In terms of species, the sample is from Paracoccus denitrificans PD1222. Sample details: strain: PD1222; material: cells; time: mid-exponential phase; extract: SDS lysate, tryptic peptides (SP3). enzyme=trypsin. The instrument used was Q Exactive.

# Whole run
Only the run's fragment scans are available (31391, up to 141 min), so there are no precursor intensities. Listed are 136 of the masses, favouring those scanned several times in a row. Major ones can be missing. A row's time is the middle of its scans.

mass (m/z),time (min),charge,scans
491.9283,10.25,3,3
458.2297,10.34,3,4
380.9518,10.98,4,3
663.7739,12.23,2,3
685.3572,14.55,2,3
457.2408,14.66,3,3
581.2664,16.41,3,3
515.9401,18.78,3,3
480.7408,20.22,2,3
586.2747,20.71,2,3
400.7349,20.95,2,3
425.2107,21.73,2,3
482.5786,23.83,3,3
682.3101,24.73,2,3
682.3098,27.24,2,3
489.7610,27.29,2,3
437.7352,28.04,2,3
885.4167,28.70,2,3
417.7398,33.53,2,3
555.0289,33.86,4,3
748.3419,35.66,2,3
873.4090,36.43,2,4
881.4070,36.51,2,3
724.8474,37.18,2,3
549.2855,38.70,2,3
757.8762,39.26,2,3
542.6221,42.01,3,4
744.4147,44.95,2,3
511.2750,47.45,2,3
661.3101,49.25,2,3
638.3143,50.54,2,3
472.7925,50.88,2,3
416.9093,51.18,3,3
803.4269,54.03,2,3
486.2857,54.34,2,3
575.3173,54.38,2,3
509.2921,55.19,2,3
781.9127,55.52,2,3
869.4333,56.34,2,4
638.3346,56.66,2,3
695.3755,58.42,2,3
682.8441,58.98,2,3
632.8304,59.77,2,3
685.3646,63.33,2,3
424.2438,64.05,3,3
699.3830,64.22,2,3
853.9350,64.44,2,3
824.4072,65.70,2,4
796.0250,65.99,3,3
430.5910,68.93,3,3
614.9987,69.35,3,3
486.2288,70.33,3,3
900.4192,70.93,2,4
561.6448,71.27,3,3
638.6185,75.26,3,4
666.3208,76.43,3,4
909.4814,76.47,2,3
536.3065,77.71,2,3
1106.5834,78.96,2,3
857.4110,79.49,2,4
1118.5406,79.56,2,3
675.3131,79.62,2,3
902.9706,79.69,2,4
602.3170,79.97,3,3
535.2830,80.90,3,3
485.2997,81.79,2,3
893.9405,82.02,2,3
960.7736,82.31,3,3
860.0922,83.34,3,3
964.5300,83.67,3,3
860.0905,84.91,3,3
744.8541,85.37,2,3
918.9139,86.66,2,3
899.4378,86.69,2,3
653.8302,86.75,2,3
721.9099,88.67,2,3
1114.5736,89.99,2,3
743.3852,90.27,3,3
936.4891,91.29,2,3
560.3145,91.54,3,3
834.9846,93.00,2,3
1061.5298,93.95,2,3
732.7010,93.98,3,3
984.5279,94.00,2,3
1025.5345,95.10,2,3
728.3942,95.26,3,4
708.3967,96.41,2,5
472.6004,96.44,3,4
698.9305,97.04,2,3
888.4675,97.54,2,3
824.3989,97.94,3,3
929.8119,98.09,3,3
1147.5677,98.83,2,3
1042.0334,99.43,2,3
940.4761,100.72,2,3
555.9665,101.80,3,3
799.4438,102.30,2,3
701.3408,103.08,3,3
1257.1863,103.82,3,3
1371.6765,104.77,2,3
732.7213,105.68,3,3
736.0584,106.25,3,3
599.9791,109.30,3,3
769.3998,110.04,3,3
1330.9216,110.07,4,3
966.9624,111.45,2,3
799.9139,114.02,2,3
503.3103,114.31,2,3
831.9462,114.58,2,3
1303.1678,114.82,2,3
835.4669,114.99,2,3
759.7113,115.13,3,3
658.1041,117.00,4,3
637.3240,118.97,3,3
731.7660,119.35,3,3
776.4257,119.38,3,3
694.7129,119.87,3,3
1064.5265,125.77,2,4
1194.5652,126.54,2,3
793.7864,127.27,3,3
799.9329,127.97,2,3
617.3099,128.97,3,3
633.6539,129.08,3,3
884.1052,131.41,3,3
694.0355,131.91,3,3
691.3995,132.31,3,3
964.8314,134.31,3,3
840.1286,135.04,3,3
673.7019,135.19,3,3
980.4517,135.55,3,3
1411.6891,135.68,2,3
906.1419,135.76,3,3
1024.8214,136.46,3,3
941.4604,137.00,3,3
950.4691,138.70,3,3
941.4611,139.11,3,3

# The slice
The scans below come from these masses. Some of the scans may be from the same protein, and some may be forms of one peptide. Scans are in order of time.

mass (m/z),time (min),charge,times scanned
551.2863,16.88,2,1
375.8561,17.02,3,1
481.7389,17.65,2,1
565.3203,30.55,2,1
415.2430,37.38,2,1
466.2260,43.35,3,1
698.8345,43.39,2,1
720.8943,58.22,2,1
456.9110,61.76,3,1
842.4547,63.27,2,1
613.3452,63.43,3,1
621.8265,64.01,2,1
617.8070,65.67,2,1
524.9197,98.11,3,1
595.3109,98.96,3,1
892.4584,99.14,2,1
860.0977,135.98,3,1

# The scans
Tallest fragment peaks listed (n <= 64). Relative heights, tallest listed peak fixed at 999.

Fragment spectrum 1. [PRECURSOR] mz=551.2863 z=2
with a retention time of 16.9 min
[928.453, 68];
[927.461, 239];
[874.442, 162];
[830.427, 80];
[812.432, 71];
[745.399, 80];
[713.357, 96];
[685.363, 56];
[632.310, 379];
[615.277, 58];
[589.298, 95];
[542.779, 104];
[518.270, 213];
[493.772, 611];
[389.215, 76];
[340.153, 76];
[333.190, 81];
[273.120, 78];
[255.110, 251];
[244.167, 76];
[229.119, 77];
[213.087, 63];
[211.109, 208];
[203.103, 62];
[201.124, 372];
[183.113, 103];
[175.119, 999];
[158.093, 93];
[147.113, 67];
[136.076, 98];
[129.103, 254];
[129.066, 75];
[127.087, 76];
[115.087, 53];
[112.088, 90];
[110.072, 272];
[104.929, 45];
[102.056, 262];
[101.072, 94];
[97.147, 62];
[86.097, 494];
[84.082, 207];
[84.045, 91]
Peak assignments: 175.119 is y1 +R | 389.215 is y3 +VD | 589.298 is y5 +AE | 830.427 is y7 +LQ | 493.772 is y8^2+ +R | 713.357 is b6 | 812.432 is b7 +V | 927.461 is b8 +D | 158.093 is y1-17 | 273.120 is y2-17 | 255.110 is b2-17 | 685.363 is a6 | 542.779 is precursor-17^2+ | 201.124 is internal-EV-28 | 211.109 is internal-EV-18 | 229.119 is internal-EV | 84.045 is immonium E-18 | 86.097 is immonium L/I | 101.072 is immonium Q | 102.056 is immonium E | 112.088 is immonium R-17
Best match: DRLQAEVDR
Est. probability: 0.90
Could also be: none
From: Septum formation initiator (Pden_3893, A1B8W5)

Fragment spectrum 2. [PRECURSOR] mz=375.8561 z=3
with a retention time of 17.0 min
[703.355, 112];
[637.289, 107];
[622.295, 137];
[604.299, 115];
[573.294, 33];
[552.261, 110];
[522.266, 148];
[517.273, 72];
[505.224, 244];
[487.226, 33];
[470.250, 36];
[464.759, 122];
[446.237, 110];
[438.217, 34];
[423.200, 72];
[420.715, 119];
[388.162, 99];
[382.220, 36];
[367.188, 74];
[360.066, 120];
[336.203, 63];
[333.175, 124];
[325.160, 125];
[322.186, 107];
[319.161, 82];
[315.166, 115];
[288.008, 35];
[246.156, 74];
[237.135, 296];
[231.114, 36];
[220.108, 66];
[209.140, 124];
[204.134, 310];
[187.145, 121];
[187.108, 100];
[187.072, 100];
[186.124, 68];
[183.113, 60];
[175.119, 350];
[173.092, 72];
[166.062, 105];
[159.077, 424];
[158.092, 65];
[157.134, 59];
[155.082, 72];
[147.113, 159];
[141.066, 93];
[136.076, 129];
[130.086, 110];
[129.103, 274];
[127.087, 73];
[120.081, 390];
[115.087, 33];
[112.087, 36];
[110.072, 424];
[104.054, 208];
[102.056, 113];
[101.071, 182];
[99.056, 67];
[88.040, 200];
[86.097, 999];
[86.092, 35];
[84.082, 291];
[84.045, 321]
Peak assignments: 147.113 is y1 +K | 204.134 is y2 +G | 333.175 is y3 +E | 505.224 is y5 +GD | 604.299 is y6 +V | 703.355 is y7 +V | 420.715 is y8^2+ +H | 470.250 is y9^2+ +V | 187.072 is b2 +DA | 423.200 is b4 +VH | 522.266 is b5 +V | 129.103 is y1-18 | 130.086 is y1-17 | 186.124 is y2-18 | 187.108 is y2-17 | 315.166 is y3-18 | 88.040 is a1 | 159.077 is a2 | 336.203 is internal-VHV | 84.045 is immonium E-18 | 84.082 is immonium K-17 | 102.056 is immonium E | 110.072 is immonium H
Best match: DAVHVVGDEGK
Est. probability: 0.99
Could also be: none
From: Putative general stress protein 26 (Pden_4608, A1BAX7)

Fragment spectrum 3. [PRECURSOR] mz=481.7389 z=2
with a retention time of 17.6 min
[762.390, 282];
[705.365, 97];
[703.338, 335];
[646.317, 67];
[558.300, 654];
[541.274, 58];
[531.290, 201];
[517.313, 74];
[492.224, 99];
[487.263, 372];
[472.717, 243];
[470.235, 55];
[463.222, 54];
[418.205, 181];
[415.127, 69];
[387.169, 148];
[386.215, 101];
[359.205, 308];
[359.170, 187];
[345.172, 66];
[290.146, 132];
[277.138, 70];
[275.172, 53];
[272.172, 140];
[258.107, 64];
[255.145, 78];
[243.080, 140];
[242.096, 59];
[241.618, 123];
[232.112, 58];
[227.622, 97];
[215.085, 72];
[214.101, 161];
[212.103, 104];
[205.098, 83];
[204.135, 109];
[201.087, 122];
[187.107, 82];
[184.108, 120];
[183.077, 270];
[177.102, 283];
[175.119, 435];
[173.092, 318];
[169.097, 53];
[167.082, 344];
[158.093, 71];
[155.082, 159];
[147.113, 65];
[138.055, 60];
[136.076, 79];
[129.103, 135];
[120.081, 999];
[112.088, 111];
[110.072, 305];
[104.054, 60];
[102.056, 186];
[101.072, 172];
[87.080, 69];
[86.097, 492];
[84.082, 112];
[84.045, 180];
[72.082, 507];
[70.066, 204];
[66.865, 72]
Peak assignments: 175.119 is y1 +R | 272.172 is y2 +P | 359.205 is y3 +S | 487.263 is y4 +Q | 558.300 is y5 +A | 705.365 is y6 +F | 762.390 is y7 +G | 201.087 is b2 +EA | 258.107 is b3 +G | 158.093 is y1-17 | 255.145 is y2-17 | 470.235 is y4-17 | 541.274 is y5-17 | 183.077 is b2-18 | 387.169 is b4-18 | 102.056 is a1 | 173.092 is a2 | 177.102 is internal-GF-28 | 205.098 is internal-GF | 70.066 is immonium P | 84.045 is immonium E-18 | 101.072 is immonium Q | 112.088 is immonium R-17 | 120.081 is immonium F
Best match: EAGFAQSPR
Est. probability: 0.99
Could also be: none
From: 1-deoxy-D-xylulose 5-phosphate reductoisomerase (dxr, A1B969)
Further peaks fit a co-eluting peptide: QMGDLQDR, 2+, precursor 481.72. Ions: 290.146 is y2 | 418.205 is y3 | 531.290 is y4 | 646.317 is y5 | 703.338 is y6

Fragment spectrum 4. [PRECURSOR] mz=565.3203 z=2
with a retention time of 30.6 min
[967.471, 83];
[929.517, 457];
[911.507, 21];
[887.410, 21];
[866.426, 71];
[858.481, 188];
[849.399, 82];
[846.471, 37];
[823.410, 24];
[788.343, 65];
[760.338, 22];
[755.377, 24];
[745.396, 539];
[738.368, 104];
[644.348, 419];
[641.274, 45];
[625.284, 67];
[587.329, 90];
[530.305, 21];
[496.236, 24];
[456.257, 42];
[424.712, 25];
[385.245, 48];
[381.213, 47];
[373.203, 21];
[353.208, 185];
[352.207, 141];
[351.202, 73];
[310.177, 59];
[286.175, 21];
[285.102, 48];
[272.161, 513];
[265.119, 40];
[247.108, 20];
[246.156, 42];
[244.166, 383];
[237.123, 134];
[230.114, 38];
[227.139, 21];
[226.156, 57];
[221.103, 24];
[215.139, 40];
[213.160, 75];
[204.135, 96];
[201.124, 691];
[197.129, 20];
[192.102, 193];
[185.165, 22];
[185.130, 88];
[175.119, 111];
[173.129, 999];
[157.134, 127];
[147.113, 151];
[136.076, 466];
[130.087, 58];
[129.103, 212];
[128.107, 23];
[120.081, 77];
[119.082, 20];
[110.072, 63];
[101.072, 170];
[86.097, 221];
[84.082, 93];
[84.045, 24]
Peak assignments: 175.119 is y1 +R | 246.156 is y2 +A | 530.305 is y5 +ANV | 587.329 is y6 +G | 644.348 is y7 +G | 745.396 is y8 +T | 373.203 is y8^2+ | 858.481 is y9 +L | 929.517 is y10 +A | 201.124 is b2 +TV | 272.161 is b3 +A | 385.245 is b4 +L | 911.507 is y10-18 | 456.257 is y10-18^2+ | 173.129 is a2 | 244.166 is a3 | 157.134 is internal-AL-28 | 185.130 is internal-AL | 197.129 is internal-LT-18 | 215.139 is internal-LT | 286.175 is internal-ALT | 86.097 is immonium L/I
Best match: TVALTGGANVAR
Est. probability: 0.99
Could also be: none
From: 1-deoxy-D-xylulose 5-phosphate reductoisomerase (dxr, A1B969)
Further peaks fit a co-eluting peptide: YTQLEDAYK, 2+, precursor 565.77. Ions: 147.113 is y1 | 265.119 is b2 | 310.177 is y2 | 381.213 is y3 | 625.284 is y5 | 738.368 is y6 | 866.426 is y7 | 967.471 is y8

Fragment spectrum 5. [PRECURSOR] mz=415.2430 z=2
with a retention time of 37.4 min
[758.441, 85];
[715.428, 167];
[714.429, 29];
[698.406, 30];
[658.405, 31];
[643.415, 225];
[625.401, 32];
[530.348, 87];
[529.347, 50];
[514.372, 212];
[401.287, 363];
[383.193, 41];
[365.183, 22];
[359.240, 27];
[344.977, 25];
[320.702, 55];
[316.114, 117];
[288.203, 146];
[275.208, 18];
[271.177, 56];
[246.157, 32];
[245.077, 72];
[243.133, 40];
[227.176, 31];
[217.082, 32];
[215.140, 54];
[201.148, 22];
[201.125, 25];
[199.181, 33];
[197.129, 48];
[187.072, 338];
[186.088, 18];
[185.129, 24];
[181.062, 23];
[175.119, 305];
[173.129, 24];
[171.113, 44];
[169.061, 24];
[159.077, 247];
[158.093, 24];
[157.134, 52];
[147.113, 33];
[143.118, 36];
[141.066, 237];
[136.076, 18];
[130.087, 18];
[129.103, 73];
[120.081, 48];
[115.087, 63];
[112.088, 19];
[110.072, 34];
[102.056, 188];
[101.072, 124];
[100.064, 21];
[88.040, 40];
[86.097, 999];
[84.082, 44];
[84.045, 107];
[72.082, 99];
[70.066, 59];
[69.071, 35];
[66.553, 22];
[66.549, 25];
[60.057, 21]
Peak assignments: 175.119 is y1 +R | 288.203 is y2 +I | 401.287 is y3 +I | 514.372 is y4 +I | 643.415 is y5 +E | 758.441 is y6 +D | 187.072 is b2 +AD | 316.114 is b3 +E | 158.093 is y1-17 | 271.177 is y2-17 | 625.401 is y5-18 | 169.061 is b2-18 | 159.077 is a2 | 199.181 is internal-II-28 | 215.140 is internal-EI-28 | 217.082 is internal-DE-28 | 227.176 is internal-II | 243.133 is internal-EI | 245.077 is internal-DE | 84.045 is immonium E-18 | 86.097 is immonium L/I | 88.040 is immonium D | 102.056 is immonium E | 112.088 is immonium R-17
Best match: ADEIIIR
Est. probability: 0.98
Could also be: none
From: Septum formation initiator (Pden_3893, A1B8W5)

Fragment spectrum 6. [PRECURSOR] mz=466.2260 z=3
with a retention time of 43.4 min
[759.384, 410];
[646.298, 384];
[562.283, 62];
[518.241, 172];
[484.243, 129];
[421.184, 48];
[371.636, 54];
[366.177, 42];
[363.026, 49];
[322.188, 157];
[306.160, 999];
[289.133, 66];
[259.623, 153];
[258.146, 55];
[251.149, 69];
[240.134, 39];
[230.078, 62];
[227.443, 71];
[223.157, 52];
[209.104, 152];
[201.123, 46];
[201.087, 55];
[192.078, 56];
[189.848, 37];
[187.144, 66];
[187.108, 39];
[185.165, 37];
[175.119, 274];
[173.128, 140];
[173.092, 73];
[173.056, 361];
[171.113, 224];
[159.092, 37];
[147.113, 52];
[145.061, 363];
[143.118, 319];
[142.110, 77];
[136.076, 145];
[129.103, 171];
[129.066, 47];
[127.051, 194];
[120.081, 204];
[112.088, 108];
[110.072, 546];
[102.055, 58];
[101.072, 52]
Peak assignments: 175.119 is y1 +R | 306.160 is y2 +M | 421.184 is y3 +D | 518.241 is y4 +P | 259.623 is y4^2+ | 646.298 is y6 +GA | 759.384 is y7 +L | 484.243 is y9^2+ +AH | 173.056 is b2 +DG | 230.078 is b3 +G | 289.133 is y2-17 | 145.061 is a2 | 101.072 is internal-GA-28 | 129.066 is internal-GA | 143.118 is internal-LG-28 | 171.113 is internal-LG | 173.128 is internal-SI-28 | 201.123 is internal-SI | 209.104 is internal-AH | 223.157 is internal-HL-28 | 240.134 is internal-GSI-18 | 251.149 is internal-HL | 258.146 is internal-GSI | 322.188 is internal-IAH | 110.072 is immonium H | 112.088 is immonium R-17
Best match: DGGSIAHLGAPDMR
Est. probability: 0.99
Could also be: none
From: 1-deoxy-D-xylulose 5-phosphate reductoisomerase (dxr, A1B969)

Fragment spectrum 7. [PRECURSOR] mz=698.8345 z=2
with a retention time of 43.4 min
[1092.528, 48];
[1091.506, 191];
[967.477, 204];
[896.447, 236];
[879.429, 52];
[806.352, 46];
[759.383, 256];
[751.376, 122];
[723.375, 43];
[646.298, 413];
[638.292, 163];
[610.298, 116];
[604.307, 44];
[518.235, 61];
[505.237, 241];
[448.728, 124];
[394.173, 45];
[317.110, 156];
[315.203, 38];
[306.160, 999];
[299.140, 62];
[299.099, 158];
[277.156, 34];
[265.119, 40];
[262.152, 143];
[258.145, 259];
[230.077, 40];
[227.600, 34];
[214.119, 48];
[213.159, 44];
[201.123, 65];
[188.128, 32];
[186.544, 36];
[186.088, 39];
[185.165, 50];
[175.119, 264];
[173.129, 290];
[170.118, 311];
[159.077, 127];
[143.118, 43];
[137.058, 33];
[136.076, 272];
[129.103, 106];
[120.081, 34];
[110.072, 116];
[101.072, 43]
Same neutral mass as scan 6, in a different charge state and at about the same time. Recurring here: scan 6's b3, y1, y2, y4, y6 and y7.
Peak assignments: 175.119 is y1 +R | 306.160 is y2 +M | 518.235 is y4 +PD | 646.298 is y6 +GA | 759.383 is y7 +L | 896.447 is y8 +H | 448.728 is y8^2+ | 967.477 is y9 +A | 230.077 is b3 +DGG | 317.110 is b4 +S | 638.292 is b7 +IAH | 751.376 is b8 +L | 879.429 is b10 +GA | 1091.506 is b12 +PD | 604.307 is y12-17^2+ | 299.099 is b4-18 | 610.298 is a7 | 723.375 is a8 | 173.129 is internal-SI-28 | 201.123 is internal-SI | 258.145 is internal-GSI | 110.072 is immonium H
Best match: DGGSIAHLGAPDMR
Est. probability: 0.99
Could also be: none
From: 1-deoxy-D-xylulose 5-phosphate reductoisomerase (dxr, A1B969)

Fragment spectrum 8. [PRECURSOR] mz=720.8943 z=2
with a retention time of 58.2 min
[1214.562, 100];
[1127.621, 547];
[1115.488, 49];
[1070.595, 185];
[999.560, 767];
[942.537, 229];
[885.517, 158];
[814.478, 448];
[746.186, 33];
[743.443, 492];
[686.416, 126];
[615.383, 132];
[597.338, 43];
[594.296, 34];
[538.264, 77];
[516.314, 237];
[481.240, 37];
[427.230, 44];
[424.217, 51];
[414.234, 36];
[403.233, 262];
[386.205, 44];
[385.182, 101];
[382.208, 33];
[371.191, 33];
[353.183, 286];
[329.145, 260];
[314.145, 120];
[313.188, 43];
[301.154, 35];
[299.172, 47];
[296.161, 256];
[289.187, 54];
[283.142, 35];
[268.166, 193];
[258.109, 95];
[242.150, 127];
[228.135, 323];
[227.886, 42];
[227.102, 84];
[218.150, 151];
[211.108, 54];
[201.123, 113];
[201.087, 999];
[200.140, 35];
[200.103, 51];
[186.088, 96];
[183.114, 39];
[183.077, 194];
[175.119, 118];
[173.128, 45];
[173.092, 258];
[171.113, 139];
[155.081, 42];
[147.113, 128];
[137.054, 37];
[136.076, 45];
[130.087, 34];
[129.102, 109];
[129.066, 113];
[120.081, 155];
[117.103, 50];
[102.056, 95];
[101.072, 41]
Peak assignments: 147.113 is y1 +K | 218.150 is y2 +A | 289.187 is y3 +A | 403.233 is y4 +N | 516.314 is y5 +L | 615.383 is y6 +V | 686.416 is y7 +A | 743.443 is y8 +G | 814.478 is y9 +A | 885.517 is y10 +A | 942.537 is y11 +G | 999.560 is y12 +G | 1070.595 is y13 +A | 1127.621 is y14 +G | 201.087 is b2 +EA | 371.191 is b4 +IG | 129.102 is y1-18 | 130.087 is y1-17 | 200.140 is y2-18 | 201.123 is y2-17 | 386.205 is y4-17 | 183.077 is b2-18 | 296.161 is b3-18 | 353.183 is b4-18 | 424.217 is b5-18 | 481.240 is b6-18 | 538.264 is b7-18 | 102.056 is a1 | 173.092 is a2 | 101.072 is internal-GA-28 | 129.066 is internal-GA | 171.113 is internal-IG | 186.088 is internal-NA | 200.103 is internal-GAA | 228.135 is internal-LN | 242.150 is internal-AIG | 299.172 is internal-LNA | 313.188 is internal-AIGA
Best match: EAIGAGGAAGAVLNAAK
Est. probability: 0.99
Could also be: none
From: 1-deoxy-D-xylulose 5-phosphate reductoisomerase (dxr, A1B969)

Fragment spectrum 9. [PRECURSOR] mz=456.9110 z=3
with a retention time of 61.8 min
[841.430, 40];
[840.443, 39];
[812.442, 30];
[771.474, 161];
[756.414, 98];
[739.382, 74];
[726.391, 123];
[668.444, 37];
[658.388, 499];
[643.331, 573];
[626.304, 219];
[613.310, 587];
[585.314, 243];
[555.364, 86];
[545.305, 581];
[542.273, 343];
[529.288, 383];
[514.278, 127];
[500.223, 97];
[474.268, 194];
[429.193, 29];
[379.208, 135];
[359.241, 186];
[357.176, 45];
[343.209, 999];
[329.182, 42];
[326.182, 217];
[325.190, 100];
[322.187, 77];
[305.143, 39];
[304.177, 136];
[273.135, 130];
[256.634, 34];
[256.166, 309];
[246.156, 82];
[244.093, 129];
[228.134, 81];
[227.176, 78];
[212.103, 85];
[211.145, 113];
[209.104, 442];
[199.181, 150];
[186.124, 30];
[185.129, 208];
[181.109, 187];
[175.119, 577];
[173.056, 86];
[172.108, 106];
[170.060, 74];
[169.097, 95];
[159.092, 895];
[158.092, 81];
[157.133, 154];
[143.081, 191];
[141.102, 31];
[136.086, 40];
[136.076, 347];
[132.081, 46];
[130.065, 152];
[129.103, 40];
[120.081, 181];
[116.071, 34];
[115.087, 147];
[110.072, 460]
Peak assignments: 175.119 is y1 +R | 246.156 is y2 +A | 343.209 is y3 +P | 172.108 is y3^2+ | 529.288 is y4 +W | 643.331 is y5 +N | 756.414 is y6 +L | 209.104 is b2 +HA | 322.187 is b3 +I | 379.208 is b4 +G | 542.273 is b5 +Y | 613.310 is b6 +A | 726.391 is b7 +L | 840.443 is b8 +N | 158.092 is y1-17 | 326.182 is y3-17 | 256.634 is y4-17^2+ | 626.304 is y5-17 | 739.382 is y6-17 | 304.177 is b3-18 | 181.109 is a2 | 514.278 is a5 | 585.314 is a6 | 812.442 is a8 | 141.102 is internal-PA-28 | 157.133 is internal-AI-28 | 169.097 is internal-PA | 185.129 is internal-AI | 228.134 is internal-LN | 110.072 is immonium H | 136.076 is immonium Y | 159.092 is immonium W
Best match: HAIGYALNWPAR
Est. probability: 0.99
Could also be: none
From: 1-deoxy-D-xylulose 5-phosphate reductoisomerase (dxr, A1B969)

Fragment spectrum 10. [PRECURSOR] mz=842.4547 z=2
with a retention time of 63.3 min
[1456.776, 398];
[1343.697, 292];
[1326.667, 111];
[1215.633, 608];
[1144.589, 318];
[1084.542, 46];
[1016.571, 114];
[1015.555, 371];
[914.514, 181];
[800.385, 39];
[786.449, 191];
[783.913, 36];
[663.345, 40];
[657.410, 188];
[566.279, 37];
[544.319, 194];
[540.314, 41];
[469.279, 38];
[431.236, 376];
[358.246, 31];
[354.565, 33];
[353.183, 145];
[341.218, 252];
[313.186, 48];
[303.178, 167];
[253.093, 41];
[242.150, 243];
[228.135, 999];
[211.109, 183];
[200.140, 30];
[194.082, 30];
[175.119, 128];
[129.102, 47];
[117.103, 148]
Peak assignments: 175.119 is y1 +R | 303.178 is y2 +Q | 431.236 is y3 +Q | 544.319 is y4 +I | 657.410 is y5 +L | 786.449 is y6 +E | 914.514 is y7 +Q | 1015.555 is y8 +T | 1144.589 is y9 +E | 1215.633 is y10 +A | 1343.697 is y11 +Q | 1456.776 is y12 +L | 228.135 is b2 +VQ | 341.218 is b3 +L | 469.279 is b4 +Q | 540.314 is b5 +A | 1326.667 is y11-17 | 663.345 is y11-18^2+ | 783.913 is y13-18^2+ | 211.109 is b2-17 | 200.140 is a2 | 242.150 is internal-QL | 313.186 is internal-LQA
Best match: VQLQAETQELIQQR
Est. probability: 0.99
Could also be: none
From: Septum formation initiator (Pden_3893, A1B8W5)

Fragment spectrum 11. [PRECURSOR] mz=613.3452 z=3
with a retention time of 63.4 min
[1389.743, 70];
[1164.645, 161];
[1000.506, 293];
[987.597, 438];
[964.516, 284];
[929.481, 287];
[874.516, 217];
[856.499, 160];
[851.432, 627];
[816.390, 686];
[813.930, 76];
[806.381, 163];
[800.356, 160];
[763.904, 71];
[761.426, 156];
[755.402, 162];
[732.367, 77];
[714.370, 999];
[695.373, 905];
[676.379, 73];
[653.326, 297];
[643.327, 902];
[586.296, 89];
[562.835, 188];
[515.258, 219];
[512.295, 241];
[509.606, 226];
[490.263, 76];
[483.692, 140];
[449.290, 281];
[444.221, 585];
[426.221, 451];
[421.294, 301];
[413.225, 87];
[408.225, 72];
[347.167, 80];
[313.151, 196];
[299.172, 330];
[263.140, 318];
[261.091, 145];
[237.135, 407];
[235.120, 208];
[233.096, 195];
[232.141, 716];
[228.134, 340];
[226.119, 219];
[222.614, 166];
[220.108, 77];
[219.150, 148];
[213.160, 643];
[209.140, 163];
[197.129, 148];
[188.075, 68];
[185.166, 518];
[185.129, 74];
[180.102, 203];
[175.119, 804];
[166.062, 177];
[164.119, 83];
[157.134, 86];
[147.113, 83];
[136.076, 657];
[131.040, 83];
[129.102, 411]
Peak assignments: 175.119 is y1 +R | 413.225 is y3 +TH | 512.295 is y4 +V | 643.327 is y5 +M | 714.370 is y6 +A | 851.432 is y7 +H | 426.221 is y7^2+ | 964.516 is y8 +I | 1164.645 is y10 +SI | 1389.743 is y12 +PQ | 695.373 is y12^2+ | 763.904 is y13^2+ +H | 509.606 is y13^3+ | 213.160 is b2 +VL | 449.290 is b4 +VH | 761.426 is b7 +PQS | 874.516 is b8 +I | 987.597 is b9 +I | 562.835 is b10^2+ +H | 856.499 is b8-18 | 185.166 is a2 | 421.294 is a4 | 209.140 is internal-VH-28 | 226.119 is internal-PQ | 235.120 is internal-HP | 237.135 is internal-VH | 313.151 is internal-PQS | 676.379 is internal-PQSIIH
Best match: VLVHPQSIIHAMVTHR
Est. probability: 0.99
Could also be: none
From: 1-deoxy-D-xylulose 5-phosphate reductoisomerase (dxr, A1B969)

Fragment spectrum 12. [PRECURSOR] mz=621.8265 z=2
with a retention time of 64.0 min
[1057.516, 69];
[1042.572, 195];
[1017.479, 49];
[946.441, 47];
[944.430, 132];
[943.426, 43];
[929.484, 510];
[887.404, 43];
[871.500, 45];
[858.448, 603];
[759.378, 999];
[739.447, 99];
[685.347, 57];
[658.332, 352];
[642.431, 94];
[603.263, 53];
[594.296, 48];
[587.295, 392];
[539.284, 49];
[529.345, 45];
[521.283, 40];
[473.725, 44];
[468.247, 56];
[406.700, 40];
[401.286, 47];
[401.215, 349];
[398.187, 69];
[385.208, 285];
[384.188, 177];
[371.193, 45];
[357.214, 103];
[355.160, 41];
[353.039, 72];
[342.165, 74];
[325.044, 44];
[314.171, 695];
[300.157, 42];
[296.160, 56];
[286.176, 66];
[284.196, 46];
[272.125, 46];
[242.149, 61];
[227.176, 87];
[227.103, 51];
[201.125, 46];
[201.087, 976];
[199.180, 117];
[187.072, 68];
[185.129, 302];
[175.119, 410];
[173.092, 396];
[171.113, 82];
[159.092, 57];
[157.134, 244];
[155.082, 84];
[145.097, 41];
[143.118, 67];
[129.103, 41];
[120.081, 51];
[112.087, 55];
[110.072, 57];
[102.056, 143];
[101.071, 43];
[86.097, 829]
Peak assignments: 175.119 is y1 +R | 401.215 is y3 +PE | 587.295 is y4 +W | 658.332 is y5 +A | 759.378 is y6 +T | 858.448 is y7 +V | 929.484 is y8 +A | 1042.572 is y9 +L | 201.087 is b2 +AE | 314.171 is b3 +L | 385.208 is b4 +A | 384.188 is y3-17 | 296.160 is b3-18 | 173.092 is a2 | 286.176 is a3 | 357.214 is a4 | 143.118 is internal-AV-28 | 157.134 is internal-LA-28 | 171.113 is internal-AV | 185.129 is internal-LA | 201.125 is internal-VT | 227.103 is internal-PE | 284.196 is internal-LAV | 86.097 is immonium L/I | 102.056 is immonium E | 112.087 is immonium R-17 | 159.092 is immonium W
Best match: AELAVTAWPER
Est. probability: 0.99
Could also be: none
From: 1-deoxy-D-xylulose 5-phosphate reductoisomerase (dxr, A1B969)

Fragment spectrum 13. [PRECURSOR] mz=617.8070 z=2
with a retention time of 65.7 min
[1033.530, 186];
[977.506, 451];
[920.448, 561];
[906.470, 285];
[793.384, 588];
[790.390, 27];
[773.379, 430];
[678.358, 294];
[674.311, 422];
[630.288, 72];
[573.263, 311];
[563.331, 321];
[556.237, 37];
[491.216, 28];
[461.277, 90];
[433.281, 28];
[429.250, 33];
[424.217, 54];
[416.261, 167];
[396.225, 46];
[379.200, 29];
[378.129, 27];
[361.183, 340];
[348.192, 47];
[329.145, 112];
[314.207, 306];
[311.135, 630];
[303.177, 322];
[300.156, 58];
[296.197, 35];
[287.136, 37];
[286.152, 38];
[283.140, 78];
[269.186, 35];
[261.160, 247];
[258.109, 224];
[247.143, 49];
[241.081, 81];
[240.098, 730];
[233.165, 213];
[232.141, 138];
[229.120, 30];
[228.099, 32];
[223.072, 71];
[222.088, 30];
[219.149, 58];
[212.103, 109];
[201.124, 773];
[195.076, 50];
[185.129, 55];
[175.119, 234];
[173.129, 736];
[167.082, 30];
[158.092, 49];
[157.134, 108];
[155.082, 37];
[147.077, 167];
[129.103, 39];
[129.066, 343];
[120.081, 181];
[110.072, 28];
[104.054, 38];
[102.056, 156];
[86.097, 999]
Peak assignments: 175.119 is y1 +R | 232.141 is y2 +G | 303.177 is y3 +A | 416.261 is y4 +I | 563.331 is y5 +F | 678.358 is y6 +D | 793.384 is y7 +D | 906.470 is y8 +L | 977.506 is y9 +A | 258.109 is b2 +EQ | 329.145 is b3 +A | 158.092 is y1-17 | 286.152 is y3-17 | 240.098 is b2-18 | 241.081 is b2-17 | 311.135 is b3-18 | 424.217 is b4-18 | 102.056 is a1 | 129.066 is internal-AG | 157.134 is internal-AL-28 | 185.129 is internal-AL | 229.120 is internal-LD | 233.165 is internal-FI-28 | 261.160 is internal-FI | 300.156 is internal-ALD | 378.129 is internal-DDF | 491.216 is internal-LDDF | 86.097 is immonium L/I | 120.081 is immonium F
Best match: EQALDDFIAGR
Est. probability: 0.90
Could also be: EQALDDFLAGR - 0.10
From: 1-deoxy-D-xylulose 5-phosphate reductoisomerase (dxr, A1B969)
Further peaks fit a co-eluting peptide: SIIFVTPDGER, 2+, precursor 617.33. Ions: 201.124 is b2 | 314.207 is b3 | 361.183 is y3 | 461.277 is b4 | 573.263 is y5 | 674.311 is y6 | 773.379 is y7 | 920.448 is y8 | 1033.530 is y9

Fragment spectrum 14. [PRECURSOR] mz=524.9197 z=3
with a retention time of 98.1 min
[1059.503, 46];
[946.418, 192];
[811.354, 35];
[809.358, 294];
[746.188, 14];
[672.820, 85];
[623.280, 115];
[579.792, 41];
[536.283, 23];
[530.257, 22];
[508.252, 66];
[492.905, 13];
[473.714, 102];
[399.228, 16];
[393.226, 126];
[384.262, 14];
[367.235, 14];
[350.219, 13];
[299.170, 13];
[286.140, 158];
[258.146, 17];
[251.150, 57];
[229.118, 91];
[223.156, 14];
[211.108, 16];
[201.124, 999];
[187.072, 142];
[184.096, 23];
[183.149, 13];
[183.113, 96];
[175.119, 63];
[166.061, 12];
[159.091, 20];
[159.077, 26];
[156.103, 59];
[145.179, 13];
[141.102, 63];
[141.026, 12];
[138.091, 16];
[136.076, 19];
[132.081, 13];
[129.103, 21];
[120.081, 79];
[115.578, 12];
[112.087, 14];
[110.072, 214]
Peak assignments: 175.119 is y1 +R | 393.226 is y3 +FA | 508.252 is y4 +D | 623.280 is y5 +D | 809.358 is y6 +W | 946.418 is y7 +H | 473.714 is y7^2+ | 1059.503 is y8 +L | 530.257 is y8^2+ | 579.792 is y9^2+ +V | 672.820 is y11^2+ +GE | 229.118 is b2 +DL | 286.140 is b3 +G | 211.108 is b2-18 | 201.124 is a2 | 258.146 is a3 | 159.077 is internal-GE-28 | 187.072 is internal-GE | 223.156 is internal-LH-28 | 251.150 is internal-LH | 350.219 is internal-VLH | 399.228 is internal-LGEV | 110.072 is immonium H | 112.087 is immonium R-17 | 120.081 is immonium F | 159.091 is immonium W
Best match: DLGEVLHWDDFAR
Est. probability: 0.99
Could also be: none
From: 1-deoxy-D-xylulose 5-phosphate reductoisomerase (dxr, A1B969)

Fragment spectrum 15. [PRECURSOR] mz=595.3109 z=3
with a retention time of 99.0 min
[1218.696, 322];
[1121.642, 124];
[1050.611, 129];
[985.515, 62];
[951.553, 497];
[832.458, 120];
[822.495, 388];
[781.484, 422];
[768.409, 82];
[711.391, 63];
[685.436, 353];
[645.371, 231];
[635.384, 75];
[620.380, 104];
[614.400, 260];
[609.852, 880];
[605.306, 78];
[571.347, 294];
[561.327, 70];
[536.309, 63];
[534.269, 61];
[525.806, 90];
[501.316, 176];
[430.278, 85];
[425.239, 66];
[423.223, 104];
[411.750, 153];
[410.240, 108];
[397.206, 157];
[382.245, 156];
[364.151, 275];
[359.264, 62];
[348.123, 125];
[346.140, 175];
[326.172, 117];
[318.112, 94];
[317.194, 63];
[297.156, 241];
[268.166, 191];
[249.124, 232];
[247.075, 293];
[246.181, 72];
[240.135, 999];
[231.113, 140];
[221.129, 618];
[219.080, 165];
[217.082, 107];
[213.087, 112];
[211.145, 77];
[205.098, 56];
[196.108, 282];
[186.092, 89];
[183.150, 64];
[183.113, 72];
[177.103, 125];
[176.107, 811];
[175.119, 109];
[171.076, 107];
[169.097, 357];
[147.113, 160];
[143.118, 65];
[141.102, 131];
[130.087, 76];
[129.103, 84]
Peak assignments: 175.119 is y1 +R | 317.194 is y3 +AA | 430.278 is y4 +L | 501.316 is y5 +A | 614.400 is y6 +L | 685.436 is y7 +A | 822.495 is y8 +H | 411.750 is y8^2+ | 1050.611 is y10 +VE | 525.806 is y10^2+ | 1121.642 is y11 +A | 561.327 is y11^2+ | 1218.696 is y12 +P | 609.852 is y12^2+ | 645.371 is y13^2+ +A | 768.409 is y15^2+ +DM | 249.124 is b2 +FT | 364.151 is b3 +D | 231.113 is b2-18 | 346.140 is b3-18 | 221.129 is a2 | 141.102 is internal-AP-28 | 169.097 is internal-AP | 217.082 is internal-TD | 219.080 is internal-DM-28 | 240.135 is internal-APA | 247.075 is internal-DM | 268.166 is internal-PAV | 318.112 is internal-DMA | 348.123 is internal-TDM | 397.206 is internal-PAVE | 534.269 is internal-PAVEH | 605.306 is internal-PAVEHA
Best match: FTDMAPAVEHALALAAR
Est. probability: 0.99
Could also be: none
From: 1-deoxy-D-xylulose 5-phosphate reductoisomerase (dxr, A1B969)

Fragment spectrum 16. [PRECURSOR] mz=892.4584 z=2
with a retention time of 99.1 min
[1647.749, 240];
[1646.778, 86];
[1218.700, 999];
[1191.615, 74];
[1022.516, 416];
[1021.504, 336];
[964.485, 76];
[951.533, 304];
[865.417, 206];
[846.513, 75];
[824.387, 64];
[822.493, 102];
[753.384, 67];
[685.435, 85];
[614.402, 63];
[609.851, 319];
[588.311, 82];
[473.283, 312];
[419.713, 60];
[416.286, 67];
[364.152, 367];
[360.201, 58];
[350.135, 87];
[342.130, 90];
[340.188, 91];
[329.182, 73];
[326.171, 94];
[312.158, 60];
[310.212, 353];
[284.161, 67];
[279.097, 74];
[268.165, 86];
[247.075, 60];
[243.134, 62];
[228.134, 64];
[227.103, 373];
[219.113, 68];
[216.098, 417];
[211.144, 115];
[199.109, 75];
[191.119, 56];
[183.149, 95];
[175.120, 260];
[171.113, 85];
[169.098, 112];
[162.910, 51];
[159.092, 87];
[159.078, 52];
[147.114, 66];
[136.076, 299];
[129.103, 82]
The same neutral mass as scan 15, in a different charge state and at about the same time. The peaks in common include that scan's b3, y1, y6, y7, y8, y12 and y12^2+.
Peak assignments: 175.120 is y1 +R | 614.402 is y6 | 685.435 is y7 +A | 822.493 is y8 +H | 951.533 is y9 +E | 1218.700 is y12 +PAV | 609.851 is y12^2+ | 364.152 is b3 +FTD | 268.165 is internal-PAV
Best match: FTDMAPAVEHALALAAR
Est. probability: 0.90
Could also be: none
From: 1-deoxy-D-xylulose 5-phosphate reductoisomerase (dxr, A1B969)

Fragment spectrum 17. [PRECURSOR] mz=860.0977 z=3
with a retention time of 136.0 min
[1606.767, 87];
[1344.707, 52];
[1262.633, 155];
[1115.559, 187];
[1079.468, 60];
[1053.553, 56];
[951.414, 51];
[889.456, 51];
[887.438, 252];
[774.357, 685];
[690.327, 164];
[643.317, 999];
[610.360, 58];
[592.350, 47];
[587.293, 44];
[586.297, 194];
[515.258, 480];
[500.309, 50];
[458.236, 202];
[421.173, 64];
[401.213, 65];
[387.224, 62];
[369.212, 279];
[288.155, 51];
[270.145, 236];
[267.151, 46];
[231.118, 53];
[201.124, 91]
Peak assignments: 401.213 is y3 +PER | 458.236 is y4 +G | 515.258 is y5 +G | 586.297 is y6 +A | 643.317 is y7 +G | 774.357 is y8 +M | 887.438 is y9 +L | 1115.559 is y11 +DL | 1262.633 is y12 +F | 1606.767 is y16 | 201.124 is b2 +SI | 288.155 is b3 +S | 387.224 is b4 +V | 500.309 is b5 +L | 270.145 is b3-18 | 369.212 is b4-18 | 610.360 is b7-18 | 421.173 is internal-SAFD
Best match: SISVLGATGSVGESAFDLLMGAGGPER
Est. probability: 0.99
Could also be: none
From: 1-deoxy-D-xylulose 5-phosphate reductoisomerase (dxr, A1B969)

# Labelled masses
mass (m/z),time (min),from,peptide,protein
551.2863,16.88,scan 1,DRLQAEVDR,Septum formation initiator (A1B8W5)
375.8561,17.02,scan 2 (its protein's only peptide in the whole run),DAVHVVGDEGK,Putative general stress protein 26 (A1BAX7) (rests on one peptide)
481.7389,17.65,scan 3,EAGFAQSPR,dxr
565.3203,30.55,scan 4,TVALTGGANVAR,dxr
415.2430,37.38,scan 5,ADEIIIR,Septum formation initiator (A1B8W5)
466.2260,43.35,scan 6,DGGSIAHLGAPDMR,dxr
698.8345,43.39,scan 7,DGGSIAHLGAPDMR,dxr
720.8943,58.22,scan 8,EAIGAGGAAGAVLNAAK,dxr
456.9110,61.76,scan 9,HAIGYALNWPAR,dxr
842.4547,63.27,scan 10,VQLQAETQELIQQR,Septum formation initiator (A1B8W5)
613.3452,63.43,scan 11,VLVHPQSIIHAMVTHR,dxr
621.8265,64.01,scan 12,AELAVTAWPER,dxr
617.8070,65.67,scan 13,EQALDDFIAGR,dxr
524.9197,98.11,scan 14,DLGEVLHWDDFAR,dxr
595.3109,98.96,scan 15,FTDMAPAVEHALALAAR,dxr
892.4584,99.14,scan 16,FTDMAPAVEHALALAAR,dxr
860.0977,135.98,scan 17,SISVLGATGSVGESAFDLLMGAGGPER,dxr

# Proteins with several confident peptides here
- Scans 1, 5 and 10: 3 peptides of Septum formation initiator (Pden_3893, A1B8W5). These scans cover residues 38-60 and 91-97 of its 97 residues.
- Scans 3, 4, 6, 7, 8, 9, 11, 12, 13, 14, 15, 16 and 17: 11 peptides of 1-deoxy-D-xylulose 5-phosphate reductoisomerase (dxr, A1B969). These scans cover residues 3-29, 32-43, 53-63, 237-278, 312-339 and 342-380 of its 390 residues.